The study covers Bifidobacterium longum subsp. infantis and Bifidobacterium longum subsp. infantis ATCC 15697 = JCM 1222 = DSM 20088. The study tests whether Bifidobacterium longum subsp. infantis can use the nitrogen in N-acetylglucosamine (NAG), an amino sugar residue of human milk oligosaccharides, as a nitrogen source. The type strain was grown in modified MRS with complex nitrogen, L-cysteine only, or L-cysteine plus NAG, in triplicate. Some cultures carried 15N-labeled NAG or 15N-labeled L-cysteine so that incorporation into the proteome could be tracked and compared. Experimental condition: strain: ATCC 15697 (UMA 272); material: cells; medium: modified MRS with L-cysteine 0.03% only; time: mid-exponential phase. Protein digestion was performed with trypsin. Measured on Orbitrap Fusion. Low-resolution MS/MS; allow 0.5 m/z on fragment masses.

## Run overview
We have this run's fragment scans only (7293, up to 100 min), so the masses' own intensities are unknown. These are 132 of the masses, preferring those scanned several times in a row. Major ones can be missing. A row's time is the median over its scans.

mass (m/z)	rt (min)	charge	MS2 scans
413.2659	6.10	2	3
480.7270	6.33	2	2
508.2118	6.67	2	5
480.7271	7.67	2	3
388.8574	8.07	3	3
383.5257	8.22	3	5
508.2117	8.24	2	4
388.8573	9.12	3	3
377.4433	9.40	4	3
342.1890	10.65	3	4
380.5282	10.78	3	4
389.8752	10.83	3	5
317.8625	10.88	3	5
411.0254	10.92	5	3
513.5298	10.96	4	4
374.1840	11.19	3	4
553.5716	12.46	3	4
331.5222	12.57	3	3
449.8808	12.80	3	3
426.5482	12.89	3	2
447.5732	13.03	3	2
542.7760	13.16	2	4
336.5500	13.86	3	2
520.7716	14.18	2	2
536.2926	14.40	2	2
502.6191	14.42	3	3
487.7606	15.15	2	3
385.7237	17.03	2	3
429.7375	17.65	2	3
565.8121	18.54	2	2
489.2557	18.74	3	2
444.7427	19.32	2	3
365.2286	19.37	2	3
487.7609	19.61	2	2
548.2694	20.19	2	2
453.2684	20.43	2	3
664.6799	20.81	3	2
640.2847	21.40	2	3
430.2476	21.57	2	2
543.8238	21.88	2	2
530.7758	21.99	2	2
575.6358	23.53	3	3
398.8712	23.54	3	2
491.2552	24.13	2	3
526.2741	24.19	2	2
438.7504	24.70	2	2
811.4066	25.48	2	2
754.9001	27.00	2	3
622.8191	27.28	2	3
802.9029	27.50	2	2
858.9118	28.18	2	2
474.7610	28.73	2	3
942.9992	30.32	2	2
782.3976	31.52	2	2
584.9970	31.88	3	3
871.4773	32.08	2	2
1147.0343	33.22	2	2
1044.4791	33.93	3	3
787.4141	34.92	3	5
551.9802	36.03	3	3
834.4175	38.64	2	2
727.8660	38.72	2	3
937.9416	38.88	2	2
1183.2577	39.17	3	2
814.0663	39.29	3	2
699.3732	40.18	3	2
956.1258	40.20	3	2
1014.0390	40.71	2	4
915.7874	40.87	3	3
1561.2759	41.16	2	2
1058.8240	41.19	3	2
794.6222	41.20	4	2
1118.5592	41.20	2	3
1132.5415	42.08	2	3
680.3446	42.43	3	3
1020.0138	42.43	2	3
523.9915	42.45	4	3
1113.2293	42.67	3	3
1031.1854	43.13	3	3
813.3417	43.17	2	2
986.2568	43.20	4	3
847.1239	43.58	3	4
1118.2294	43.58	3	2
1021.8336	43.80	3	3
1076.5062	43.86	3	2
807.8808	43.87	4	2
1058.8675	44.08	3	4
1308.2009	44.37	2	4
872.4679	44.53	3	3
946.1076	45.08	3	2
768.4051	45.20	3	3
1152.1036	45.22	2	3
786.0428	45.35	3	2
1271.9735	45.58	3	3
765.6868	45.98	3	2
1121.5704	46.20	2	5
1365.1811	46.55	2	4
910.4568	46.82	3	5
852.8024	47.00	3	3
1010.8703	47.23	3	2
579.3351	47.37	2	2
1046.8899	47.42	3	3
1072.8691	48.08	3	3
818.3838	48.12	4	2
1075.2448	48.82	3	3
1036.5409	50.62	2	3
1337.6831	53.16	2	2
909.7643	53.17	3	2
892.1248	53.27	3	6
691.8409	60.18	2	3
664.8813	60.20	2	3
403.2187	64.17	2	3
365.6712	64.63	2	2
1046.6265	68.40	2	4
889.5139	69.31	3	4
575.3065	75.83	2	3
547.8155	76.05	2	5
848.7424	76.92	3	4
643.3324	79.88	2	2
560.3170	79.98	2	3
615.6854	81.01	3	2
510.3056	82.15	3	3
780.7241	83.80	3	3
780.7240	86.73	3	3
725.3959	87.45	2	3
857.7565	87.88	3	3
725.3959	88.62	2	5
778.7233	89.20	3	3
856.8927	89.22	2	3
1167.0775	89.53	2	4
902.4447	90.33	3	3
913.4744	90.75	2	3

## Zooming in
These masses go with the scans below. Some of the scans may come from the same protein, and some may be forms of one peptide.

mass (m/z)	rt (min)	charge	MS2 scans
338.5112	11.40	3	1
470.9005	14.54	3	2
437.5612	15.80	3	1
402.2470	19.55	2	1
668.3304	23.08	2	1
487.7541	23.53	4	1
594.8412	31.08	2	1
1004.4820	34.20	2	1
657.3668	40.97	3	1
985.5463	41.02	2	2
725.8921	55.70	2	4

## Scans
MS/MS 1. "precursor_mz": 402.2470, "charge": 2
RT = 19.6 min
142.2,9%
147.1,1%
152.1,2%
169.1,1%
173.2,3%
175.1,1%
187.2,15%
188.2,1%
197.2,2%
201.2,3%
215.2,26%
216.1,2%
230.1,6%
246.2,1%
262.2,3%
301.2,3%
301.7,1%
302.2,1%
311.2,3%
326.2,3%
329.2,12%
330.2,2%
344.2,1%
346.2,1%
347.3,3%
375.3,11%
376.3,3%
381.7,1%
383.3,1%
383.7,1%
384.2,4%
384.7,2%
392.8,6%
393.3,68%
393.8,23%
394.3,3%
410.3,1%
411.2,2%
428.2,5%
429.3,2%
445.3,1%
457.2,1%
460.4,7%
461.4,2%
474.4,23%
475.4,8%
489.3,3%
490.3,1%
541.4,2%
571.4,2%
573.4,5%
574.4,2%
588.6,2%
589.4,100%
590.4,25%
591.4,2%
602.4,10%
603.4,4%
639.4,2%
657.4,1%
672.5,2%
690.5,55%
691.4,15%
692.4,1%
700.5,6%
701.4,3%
Peptide matches:
- ITELTVK: 99%
Protein: Transcription elongation factor GreA (greA, B7GTE2)
Matched peaks: 187.2 (a2); 215.2 (b2); 326.2 (b3-H2O); 329.2 (y3-H2O); 347.3 (y3); 393.3 (parent-H2O++); 460.4 (y4); 461.4 (y4 isotope); 589.4 (y5); 590.4 (y5 isotope); 672.5 (y6-H2O); 690.5 (y6); 691.4 (y6 isotope)

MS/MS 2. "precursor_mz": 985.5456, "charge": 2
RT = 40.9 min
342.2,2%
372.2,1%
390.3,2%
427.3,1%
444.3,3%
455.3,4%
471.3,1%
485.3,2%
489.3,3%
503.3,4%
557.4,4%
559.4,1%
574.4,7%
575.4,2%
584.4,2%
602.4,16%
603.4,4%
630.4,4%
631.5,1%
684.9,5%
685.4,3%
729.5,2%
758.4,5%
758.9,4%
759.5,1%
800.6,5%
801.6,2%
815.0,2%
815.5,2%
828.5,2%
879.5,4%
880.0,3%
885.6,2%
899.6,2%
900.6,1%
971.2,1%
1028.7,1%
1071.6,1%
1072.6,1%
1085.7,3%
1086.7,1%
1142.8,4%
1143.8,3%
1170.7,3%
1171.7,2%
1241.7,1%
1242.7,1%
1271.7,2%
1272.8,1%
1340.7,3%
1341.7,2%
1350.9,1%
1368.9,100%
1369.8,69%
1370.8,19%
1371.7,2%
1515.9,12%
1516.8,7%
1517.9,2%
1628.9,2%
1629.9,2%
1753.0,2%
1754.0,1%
Peptide matches:
- LVELFPEGGEVAVADLIAK: 99%
Protein: Large ribosomal subunit protein uL15 (rplO, B7GNC1)
Matched peaks: 342.2 (b3); 444.3 (y4); 455.3 (b4); 559.4 (y5); 574.4 (a5); 584.4 (b5-H2O); 602.4 (b5); 603.4 (b5 isotope); 630.4 (y6); 631.5 (y6 isotope); 684.9 (y14++); 729.5 (y7); 758.4 (y15++); 815.0 (y16++); 828.5 (b7); 879.5 (y17++); 885.6 (b8); 899.6 (y9); 900.6 (y9 isotope); 1071.6 (b10); 1072.6 (b10 isotope); 1085.7 (y11); 1086.7 (y11 isotope); 1142.8 (y12); 1143.8 (y12 isotope); 1170.7 (b11); 1171.7 (b11 isotope); 1241.7 (b12); 1242.7 (b12 isotope); 1271.7 (y13); 1272.8 (y13 isotope); 1340.7 (b13); 1341.7 (b13 isotope); 1368.9 (y14); 1369.8 (y14 isotope); 1515.9 (y15); 1516.8 (y15 isotope)

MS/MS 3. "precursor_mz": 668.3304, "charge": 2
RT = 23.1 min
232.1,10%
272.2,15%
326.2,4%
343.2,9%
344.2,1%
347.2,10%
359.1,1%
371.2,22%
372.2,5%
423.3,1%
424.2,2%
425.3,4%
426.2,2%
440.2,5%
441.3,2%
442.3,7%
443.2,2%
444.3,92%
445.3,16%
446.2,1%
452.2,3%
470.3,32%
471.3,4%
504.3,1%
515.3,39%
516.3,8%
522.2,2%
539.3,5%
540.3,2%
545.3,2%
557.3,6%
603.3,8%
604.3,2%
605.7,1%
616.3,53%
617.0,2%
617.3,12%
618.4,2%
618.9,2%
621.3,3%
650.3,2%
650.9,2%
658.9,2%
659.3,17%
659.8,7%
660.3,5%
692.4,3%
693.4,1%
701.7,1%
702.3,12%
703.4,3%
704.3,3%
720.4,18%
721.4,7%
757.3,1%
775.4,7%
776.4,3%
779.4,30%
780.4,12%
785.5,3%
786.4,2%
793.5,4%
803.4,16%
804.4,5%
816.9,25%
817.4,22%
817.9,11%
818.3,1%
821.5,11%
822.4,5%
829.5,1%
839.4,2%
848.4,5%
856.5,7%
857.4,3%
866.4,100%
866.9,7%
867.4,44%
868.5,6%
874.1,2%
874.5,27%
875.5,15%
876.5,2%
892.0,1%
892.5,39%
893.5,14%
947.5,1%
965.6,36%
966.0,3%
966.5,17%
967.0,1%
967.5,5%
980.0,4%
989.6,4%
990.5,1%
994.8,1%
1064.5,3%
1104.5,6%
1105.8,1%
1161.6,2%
Peptide matches:
- VGDVVSYTAPN(deam)GR: 98%
Protein: Transcription elongation factor GreA (greA, B7GTE2)
Matched peaks: 232.1 (y2); 272.2 (b3); 343.2 (a4); 347.2 (y3); 371.2 (b4); 372.2 (b4 isotope); 442.3 (a5); 444.3 (y4); 445.3 (y4 isotope); 452.2 (b5-H2O); 470.3 (b5); 471.3 (b5 isotope); 515.3 (y5); 516.3 (y5 isotope); 539.3 (b6-H2O); 540.3 (b6-H2O isotope); 557.3 (b6); 616.3 (y6); 618.9 (y12++); 659.3 (parent-H2O++); 692.4 (a7); 702.3 (b7-H2O); 703.4 (b7-H2O isotope); 720.4 (b7); 721.4 (b7 isotope); 779.4 (y7); 780.4 (y7 isotope); 793.5 (a8); 803.4 (b8-H2O); 804.4 (b8-H2O isotope); 821.5 (b8); 822.4 (b8 isotope); 848.4 (y8-H2O); 866.4 (y8); 874.5 (b9-H2O); 875.5 (b9-H2O isotope); 892.5 (b9); 893.5 (b9 isotope); 965.6 (y9); 989.6 (b10); 990.5 (b10 isotope); 1064.5 (y10); 1104.5 (b11)

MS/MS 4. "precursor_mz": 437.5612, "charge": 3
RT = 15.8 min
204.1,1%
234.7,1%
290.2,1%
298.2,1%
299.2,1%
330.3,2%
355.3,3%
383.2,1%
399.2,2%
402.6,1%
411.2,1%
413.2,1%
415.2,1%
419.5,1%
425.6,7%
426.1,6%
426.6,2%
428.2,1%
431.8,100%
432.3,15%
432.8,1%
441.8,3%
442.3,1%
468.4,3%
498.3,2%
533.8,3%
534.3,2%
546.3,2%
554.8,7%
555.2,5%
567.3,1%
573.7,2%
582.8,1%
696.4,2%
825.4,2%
Peptide matches:
- EGELREEIAHK: 99%
Protein: Transcription elongation factor GreA (greA, B7GTE2)
Matched peaks: 355.3 (y3); 431.8 (parent-H2O+++); 441.8 (y7++); 468.4 (y4); 696.4 (b6-H2O); 825.4 (b7-H2O)

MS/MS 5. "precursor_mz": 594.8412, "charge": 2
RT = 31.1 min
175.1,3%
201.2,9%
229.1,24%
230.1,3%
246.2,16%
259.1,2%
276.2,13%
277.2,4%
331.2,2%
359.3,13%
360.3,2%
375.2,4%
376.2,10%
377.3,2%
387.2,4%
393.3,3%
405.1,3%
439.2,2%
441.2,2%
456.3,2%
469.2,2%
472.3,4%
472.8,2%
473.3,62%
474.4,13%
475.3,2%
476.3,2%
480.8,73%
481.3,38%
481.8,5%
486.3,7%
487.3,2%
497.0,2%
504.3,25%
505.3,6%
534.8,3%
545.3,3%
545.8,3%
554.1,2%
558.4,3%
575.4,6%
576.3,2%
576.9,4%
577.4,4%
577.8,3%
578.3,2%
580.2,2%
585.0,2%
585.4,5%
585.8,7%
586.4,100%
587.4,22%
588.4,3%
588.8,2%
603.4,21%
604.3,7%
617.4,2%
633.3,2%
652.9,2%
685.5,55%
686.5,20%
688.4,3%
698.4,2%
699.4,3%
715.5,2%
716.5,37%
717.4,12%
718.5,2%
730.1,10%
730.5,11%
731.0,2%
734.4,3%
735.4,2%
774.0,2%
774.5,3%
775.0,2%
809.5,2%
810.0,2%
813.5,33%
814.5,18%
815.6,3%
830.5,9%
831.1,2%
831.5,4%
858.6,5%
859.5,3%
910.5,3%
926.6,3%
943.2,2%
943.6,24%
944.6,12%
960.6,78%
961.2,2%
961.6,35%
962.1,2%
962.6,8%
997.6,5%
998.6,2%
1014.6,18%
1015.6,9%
Peptide matches:
- VEFQVINIAR: 99%
Protein: Large ribosomal subunit protein uL15 (rplO, B7GNC1)
Matched peaks: 175.1 (y1); 201.2 (a2); 229.1 (b2); 246.2 (y2); 359.3 (y3); 360.3 (y3 isotope); 376.2 (b3); 377.3 (b3 isotope); 473.3 (y4); 474.4 (y4 isotope); 480.8 (y8++); 486.3 (b4-H2O); 504.3 (b4); 505.3 (b4 isotope); 545.3 (y9++); 575.4 (a5); 585.4 (b5-H2O); 586.4 (y5); 587.4 (y5 isotope); 603.4 (b5); 604.3 (b5 isotope); 685.5 (y6); 686.5 (y6 isotope); 698.4 (b6-H2O); 699.4 (b6-NH3); 716.5 (b6); 717.4 (b6 isotope); 813.5 (y7); 814.5 (y7 isotope); 830.5 (b7); 926.6 (b8-NH3); 943.6 (b8); 944.6 (b8 isotope); 960.6 (y8); 997.6 (b9-NH3); 998.6 (b9-NH3 isotope); 1014.6 (b9); 1015.6 (b9 isotope)

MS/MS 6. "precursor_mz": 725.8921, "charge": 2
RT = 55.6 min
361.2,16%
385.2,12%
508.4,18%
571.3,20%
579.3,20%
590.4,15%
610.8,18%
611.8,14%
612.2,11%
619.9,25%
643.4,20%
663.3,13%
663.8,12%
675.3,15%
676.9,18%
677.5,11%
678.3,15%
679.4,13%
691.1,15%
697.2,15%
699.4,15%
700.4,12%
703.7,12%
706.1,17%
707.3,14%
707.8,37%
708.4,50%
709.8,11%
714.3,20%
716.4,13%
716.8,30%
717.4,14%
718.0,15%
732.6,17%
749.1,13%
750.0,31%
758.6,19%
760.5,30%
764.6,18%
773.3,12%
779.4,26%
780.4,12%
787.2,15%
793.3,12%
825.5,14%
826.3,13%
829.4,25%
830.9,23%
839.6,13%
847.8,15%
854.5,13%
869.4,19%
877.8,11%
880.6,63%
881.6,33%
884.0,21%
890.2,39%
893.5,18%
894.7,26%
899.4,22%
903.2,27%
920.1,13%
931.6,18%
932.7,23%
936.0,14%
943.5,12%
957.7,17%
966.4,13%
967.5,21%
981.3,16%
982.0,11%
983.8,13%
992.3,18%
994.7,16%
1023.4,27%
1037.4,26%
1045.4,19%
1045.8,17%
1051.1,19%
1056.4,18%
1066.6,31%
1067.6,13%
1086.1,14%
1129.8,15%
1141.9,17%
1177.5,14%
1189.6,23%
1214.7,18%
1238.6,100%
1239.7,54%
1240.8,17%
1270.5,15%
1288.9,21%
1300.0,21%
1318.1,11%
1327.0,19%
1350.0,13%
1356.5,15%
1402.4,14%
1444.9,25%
Peptide matches:
- VLGDGETTVAFTLK: 99%
Protein: Large ribosomal subunit protein uL15 (rplO, B7GNC1)
Matched peaks: 361.2 (y3); 385.2 (b4); 508.4 (y4); 571.3 (b6); 579.3 (y5); 678.3 (y6); 773.3 (b8); 779.4 (y7); 780.4 (y7 isotope); 854.5 (b9-H2O); 880.6 (y8); 881.6 (y8 isotope); 943.5 (b10); 1066.6 (y10); 1067.6 (y10 isotope); 1238.6 (y12); 1239.7 (y12 isotope)

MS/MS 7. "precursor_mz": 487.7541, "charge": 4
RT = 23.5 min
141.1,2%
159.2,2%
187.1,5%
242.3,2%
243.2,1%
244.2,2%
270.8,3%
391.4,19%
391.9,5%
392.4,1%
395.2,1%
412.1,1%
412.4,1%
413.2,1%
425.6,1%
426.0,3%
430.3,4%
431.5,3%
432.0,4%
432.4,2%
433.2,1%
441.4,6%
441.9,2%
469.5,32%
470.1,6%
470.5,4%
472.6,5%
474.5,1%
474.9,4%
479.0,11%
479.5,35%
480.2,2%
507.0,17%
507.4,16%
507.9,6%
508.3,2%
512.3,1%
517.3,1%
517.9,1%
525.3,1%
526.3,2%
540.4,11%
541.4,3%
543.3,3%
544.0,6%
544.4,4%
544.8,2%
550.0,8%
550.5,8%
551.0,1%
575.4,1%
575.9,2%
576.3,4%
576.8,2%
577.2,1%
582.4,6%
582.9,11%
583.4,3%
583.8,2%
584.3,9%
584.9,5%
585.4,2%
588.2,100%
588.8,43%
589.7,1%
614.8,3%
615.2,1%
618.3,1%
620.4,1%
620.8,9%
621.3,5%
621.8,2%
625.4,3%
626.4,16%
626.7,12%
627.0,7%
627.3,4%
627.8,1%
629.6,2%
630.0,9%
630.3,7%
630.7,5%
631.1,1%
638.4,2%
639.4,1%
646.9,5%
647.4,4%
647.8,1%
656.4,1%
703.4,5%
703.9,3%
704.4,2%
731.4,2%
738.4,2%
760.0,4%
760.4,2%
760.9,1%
Peptide matches:
- ADNEILQMHDLKPAPGAK: 99%
Protein: Large ribosomal subunit protein uL15 (rplO, B7GNC1)
Matched peaks: 187.1 (b2); 391.4 (y8++); 430.3 (b4); 469.5 (y13+++); 507.0 (y14+++); 540.4 (y6); 541.4 (y6 isotope); 543.3 (b5); 582.9 (y11++); 584.3 (b10++); 588.2 (y16+++); 626.4 (y17+++); 646.9 (y12++); 703.4 (y13++); 760.0 (y14++)

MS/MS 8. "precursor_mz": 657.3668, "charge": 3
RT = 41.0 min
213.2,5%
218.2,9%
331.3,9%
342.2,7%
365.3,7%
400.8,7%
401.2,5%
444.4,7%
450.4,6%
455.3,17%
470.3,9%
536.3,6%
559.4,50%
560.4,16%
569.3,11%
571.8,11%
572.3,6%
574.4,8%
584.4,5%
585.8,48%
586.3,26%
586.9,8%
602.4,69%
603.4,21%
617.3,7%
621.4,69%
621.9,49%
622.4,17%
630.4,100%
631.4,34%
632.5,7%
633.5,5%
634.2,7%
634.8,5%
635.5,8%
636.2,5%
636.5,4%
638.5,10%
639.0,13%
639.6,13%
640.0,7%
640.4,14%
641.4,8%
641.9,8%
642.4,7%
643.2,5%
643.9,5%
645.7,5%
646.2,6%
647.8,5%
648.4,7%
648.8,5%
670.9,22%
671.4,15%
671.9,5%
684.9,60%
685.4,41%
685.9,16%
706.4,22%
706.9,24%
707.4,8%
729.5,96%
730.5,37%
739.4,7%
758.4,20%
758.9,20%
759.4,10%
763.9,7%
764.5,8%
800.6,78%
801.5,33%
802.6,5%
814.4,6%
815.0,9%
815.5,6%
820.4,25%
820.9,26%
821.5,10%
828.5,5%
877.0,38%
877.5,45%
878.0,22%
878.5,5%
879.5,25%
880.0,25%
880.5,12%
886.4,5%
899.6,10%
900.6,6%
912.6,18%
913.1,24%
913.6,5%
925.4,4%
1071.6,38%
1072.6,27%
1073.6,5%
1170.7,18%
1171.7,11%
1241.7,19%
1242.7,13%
The same neutral mass as scan 2, in a different charge state and at about the same time. Shared peaks include that scan's y5, y6, y7, y9, y14++, y15++, y16++ and y17++.
Peptide matches:
- LVELFPEGGEVAVADLIAK: 99%
Protein: Large ribosomal subunit protein uL15 (rplO, B7GNC1)
Matched peaks: 213.2 (b2); 218.2 (y2); 331.3 (y3); 342.2 (b3); 365.3 (y7++); 400.8 (y8++); 444.4 (y4); 450.4 (y9++); 455.3 (b4); 536.3 (b10++); 559.4 (y5); 560.4 (y5 isotope); 571.8 (y12++); 574.4 (a5); 584.4 (b5-H2O); 585.8 (b11++); 602.4 (b5); 603.4 (b5 isotope); 621.4 (b12++); 630.4 (y6); 631.4 (y6 isotope); 670.9 (b13++); 684.9 (y14++); 706.4 (b14++); 729.5 (y7); 730.5 (y7 isotope); 758.4 (y15++); 763.9 (b15++); 800.6 (y8); 801.5 (y8 isotope); 815.0 (y16++); 820.4 (b16++); 828.5 (b7); 877.0 (b17++); 879.5 (y17++); 899.6 (y9); 900.6 (y9 isotope); 912.6 (b18++); 1071.6 (b10); 1072.6 (b10 isotope); 1170.7 (b11); 1171.7 (b11 isotope); 1241.7 (b12); 1242.7 (b12 isotope)

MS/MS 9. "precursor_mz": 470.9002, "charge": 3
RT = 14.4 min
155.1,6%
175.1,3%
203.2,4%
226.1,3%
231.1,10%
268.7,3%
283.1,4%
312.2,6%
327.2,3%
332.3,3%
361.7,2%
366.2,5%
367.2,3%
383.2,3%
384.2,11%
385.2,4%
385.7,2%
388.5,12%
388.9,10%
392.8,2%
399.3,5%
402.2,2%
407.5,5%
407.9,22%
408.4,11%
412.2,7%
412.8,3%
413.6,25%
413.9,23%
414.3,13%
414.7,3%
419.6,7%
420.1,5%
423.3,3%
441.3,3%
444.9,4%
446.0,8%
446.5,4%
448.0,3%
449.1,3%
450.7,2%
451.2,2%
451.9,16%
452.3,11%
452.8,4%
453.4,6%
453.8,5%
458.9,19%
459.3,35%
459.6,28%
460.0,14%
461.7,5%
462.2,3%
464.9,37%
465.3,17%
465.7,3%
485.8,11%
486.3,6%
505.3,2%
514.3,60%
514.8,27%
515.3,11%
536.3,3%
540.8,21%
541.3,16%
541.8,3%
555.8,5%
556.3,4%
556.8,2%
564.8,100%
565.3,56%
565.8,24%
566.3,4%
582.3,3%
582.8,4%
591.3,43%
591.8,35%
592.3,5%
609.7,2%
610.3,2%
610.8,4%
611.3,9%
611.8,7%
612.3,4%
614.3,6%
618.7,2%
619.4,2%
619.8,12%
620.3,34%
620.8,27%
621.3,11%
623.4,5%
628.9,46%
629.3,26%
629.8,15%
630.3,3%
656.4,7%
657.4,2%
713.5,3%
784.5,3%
Peptide matches:
- GPQTGFTVSHSHR: 99%
Protein: Large ribosomal subunit protein bL28 (rpmB, Q8G7D7)
Matched peaks: 155.1 (b2); 175.1 (y1); 283.1 (b3); 384.2 (b4); 385.2 (b4 isotope); 399.3 (y3); 441.3 (b5); 464.9 (parent-H2O+++); 485.8 (y8++); 514.3 (y9++); 536.3 (y4); 541.3 (b11-H2O++); 564.8 (y10++); 623.4 (y5); 628.9 (y11++)

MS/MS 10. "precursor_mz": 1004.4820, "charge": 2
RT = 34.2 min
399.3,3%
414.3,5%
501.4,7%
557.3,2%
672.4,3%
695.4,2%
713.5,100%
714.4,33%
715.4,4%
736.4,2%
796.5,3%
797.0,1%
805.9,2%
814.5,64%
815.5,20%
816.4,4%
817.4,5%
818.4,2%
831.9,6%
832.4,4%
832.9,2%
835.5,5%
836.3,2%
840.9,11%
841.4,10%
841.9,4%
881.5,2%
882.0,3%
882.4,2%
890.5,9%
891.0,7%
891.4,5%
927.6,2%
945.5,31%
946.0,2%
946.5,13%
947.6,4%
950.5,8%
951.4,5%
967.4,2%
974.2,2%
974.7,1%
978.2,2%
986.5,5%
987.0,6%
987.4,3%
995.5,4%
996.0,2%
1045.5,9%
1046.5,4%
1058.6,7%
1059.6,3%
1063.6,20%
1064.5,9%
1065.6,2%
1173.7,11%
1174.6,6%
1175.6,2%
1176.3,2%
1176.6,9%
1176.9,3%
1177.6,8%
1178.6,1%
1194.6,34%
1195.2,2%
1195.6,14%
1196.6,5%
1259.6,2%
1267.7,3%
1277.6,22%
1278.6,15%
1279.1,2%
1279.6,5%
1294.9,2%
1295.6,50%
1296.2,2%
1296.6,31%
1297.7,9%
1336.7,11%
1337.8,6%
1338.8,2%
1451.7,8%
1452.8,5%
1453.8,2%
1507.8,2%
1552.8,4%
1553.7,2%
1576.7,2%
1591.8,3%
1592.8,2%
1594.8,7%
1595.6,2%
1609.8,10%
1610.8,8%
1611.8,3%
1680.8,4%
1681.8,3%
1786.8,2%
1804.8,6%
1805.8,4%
Peptide matches:
- DIVAGTDYDIMTPDSPIGK: 99%
Protein: Transcription elongation factor GreA (greA, B7GTE2)
Matched peaks: 399.3 (b4); 414.3 (y4); 501.4 (y5); 672.4 (b7); 695.4 (y7-H2O); 713.5 (y7); 714.4 (y7 isotope); 814.5 (y8); 815.5 (y8 isotope); 817.4 (b8-H2O); 818.4 (b8-H2O isotope); 835.5 (b8); 836.3 (b8 isotope); 840.9 (y16++); 890.5 (y17++); 927.6 (y9-H2O); 945.5 (y9); 950.5 (b9); 951.4 (b9 isotope); 995.5 (parent-H2O++); 1045.5 (b10-H2O); 1046.5 (b10-H2O isotope); 1058.6 (y10); 1059.6 (y10 isotope); 1063.6 (b10); 1064.5 (b10 isotope); 1173.7 (y11); 1174.6 (y11 isotope); 1176.6 (b11-H2O); 1194.6 (b11); 1267.7 (a12); 1277.6 (b12-H2O); 1278.6 (b12-H2O isotope); 1295.6 (b12); 1336.7 (y12); 1337.8 (y12 isotope); 1451.7 (y13); 1452.8 (y13 isotope); 1507.8 (b14); 1552.8 (y14); 1553.7 (y14 isotope); 1576.7 (b15-H2O); 1591.8 (y15-H2O); 1594.8 (b15); 1595.6 (b15 isotope); 1609.8 (y15); 1610.8 (y15 isotope); 1680.8 (y16); 1681.8 (y16 isotope); 1804.8 (b17); 1805.8 (b17 isotope)

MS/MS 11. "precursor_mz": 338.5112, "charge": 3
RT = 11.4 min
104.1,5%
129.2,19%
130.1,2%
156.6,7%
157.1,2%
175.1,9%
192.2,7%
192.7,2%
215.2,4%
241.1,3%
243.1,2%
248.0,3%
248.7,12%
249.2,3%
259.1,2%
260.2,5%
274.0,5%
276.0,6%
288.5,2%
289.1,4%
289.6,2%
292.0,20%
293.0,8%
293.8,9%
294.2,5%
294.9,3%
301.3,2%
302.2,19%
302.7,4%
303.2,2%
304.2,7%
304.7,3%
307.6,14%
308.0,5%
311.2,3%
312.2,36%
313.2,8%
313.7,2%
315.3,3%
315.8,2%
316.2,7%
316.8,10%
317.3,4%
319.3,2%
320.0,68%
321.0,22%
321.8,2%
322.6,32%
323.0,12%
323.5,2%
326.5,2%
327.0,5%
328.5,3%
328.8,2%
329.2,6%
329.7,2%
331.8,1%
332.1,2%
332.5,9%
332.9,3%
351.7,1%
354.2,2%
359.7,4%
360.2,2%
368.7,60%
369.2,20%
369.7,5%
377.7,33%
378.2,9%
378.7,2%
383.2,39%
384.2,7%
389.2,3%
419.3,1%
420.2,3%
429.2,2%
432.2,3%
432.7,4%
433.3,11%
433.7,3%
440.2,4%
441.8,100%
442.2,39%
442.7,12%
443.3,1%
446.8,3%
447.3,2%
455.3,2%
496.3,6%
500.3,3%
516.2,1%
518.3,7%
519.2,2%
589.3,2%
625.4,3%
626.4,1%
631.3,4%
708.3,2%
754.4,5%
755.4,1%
Peptide matches:
- MKEELAHR: 99%
Protein: Transcription elongation factor GreA (greA, B7GTE2)
Matched peaks: 175.1 (y1); 248.7 (y4++); 260.2 (b2); 307.6 (b5-H2O++ or b5-NH3++); 312.2 (y2); 332.5 (parent-H2O+++); 369.2 (y6-NH3++ or y6-H2O++); 377.7 (y6++); 383.2 (y3); 384.2 (y3 isotope); 389.2 (b3); 441.8 (y7++); 496.3 (y4); 518.3 (b4); 519.2 (b4 isotope); 625.4 (y5); 626.4 (y5 isotope); 631.3 (b5); 754.4 (y6); 755.4 (y6 isotope)

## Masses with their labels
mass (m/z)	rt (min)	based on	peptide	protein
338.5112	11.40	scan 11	MKEELAHR	greA
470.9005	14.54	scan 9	GPQTGFTVSHSHR	rpmB
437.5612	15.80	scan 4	EGELREEIAHK	greA
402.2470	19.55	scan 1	ITELTVK	greA
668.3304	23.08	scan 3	VGDVVSYTAPN(deam)GR	greA
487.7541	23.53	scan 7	ADNEILQMHDLKPAPGAK	rplO
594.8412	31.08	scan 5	VEFQVINIAR	rplO
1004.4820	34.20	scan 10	DIVAGTDYDIMTPDSPIGK	greA
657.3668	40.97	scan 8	LVELFPEGGEVAVADLIAK	rplO
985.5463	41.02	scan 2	LVELFPEGGEVAVADLIAK	rplO
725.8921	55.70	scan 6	VLGDGETTVAFTLK	rplO

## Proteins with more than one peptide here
- Scans 1, 3, 4, 10 and 11: 5 peptides of Transcription elongation factor GreA (greA, B7GTE2). These scans cover residues 17-35, 65-71, 109-127 and 134-146 of its 159 residues.
- Scans 2, 5, 6, 7 and 8: 4 peptides of Large ribosomal subunit protein uL15 (rplO, B7GNC1). These scans cover residues 2-19, 76-104 and 115-128 of its 150 residues.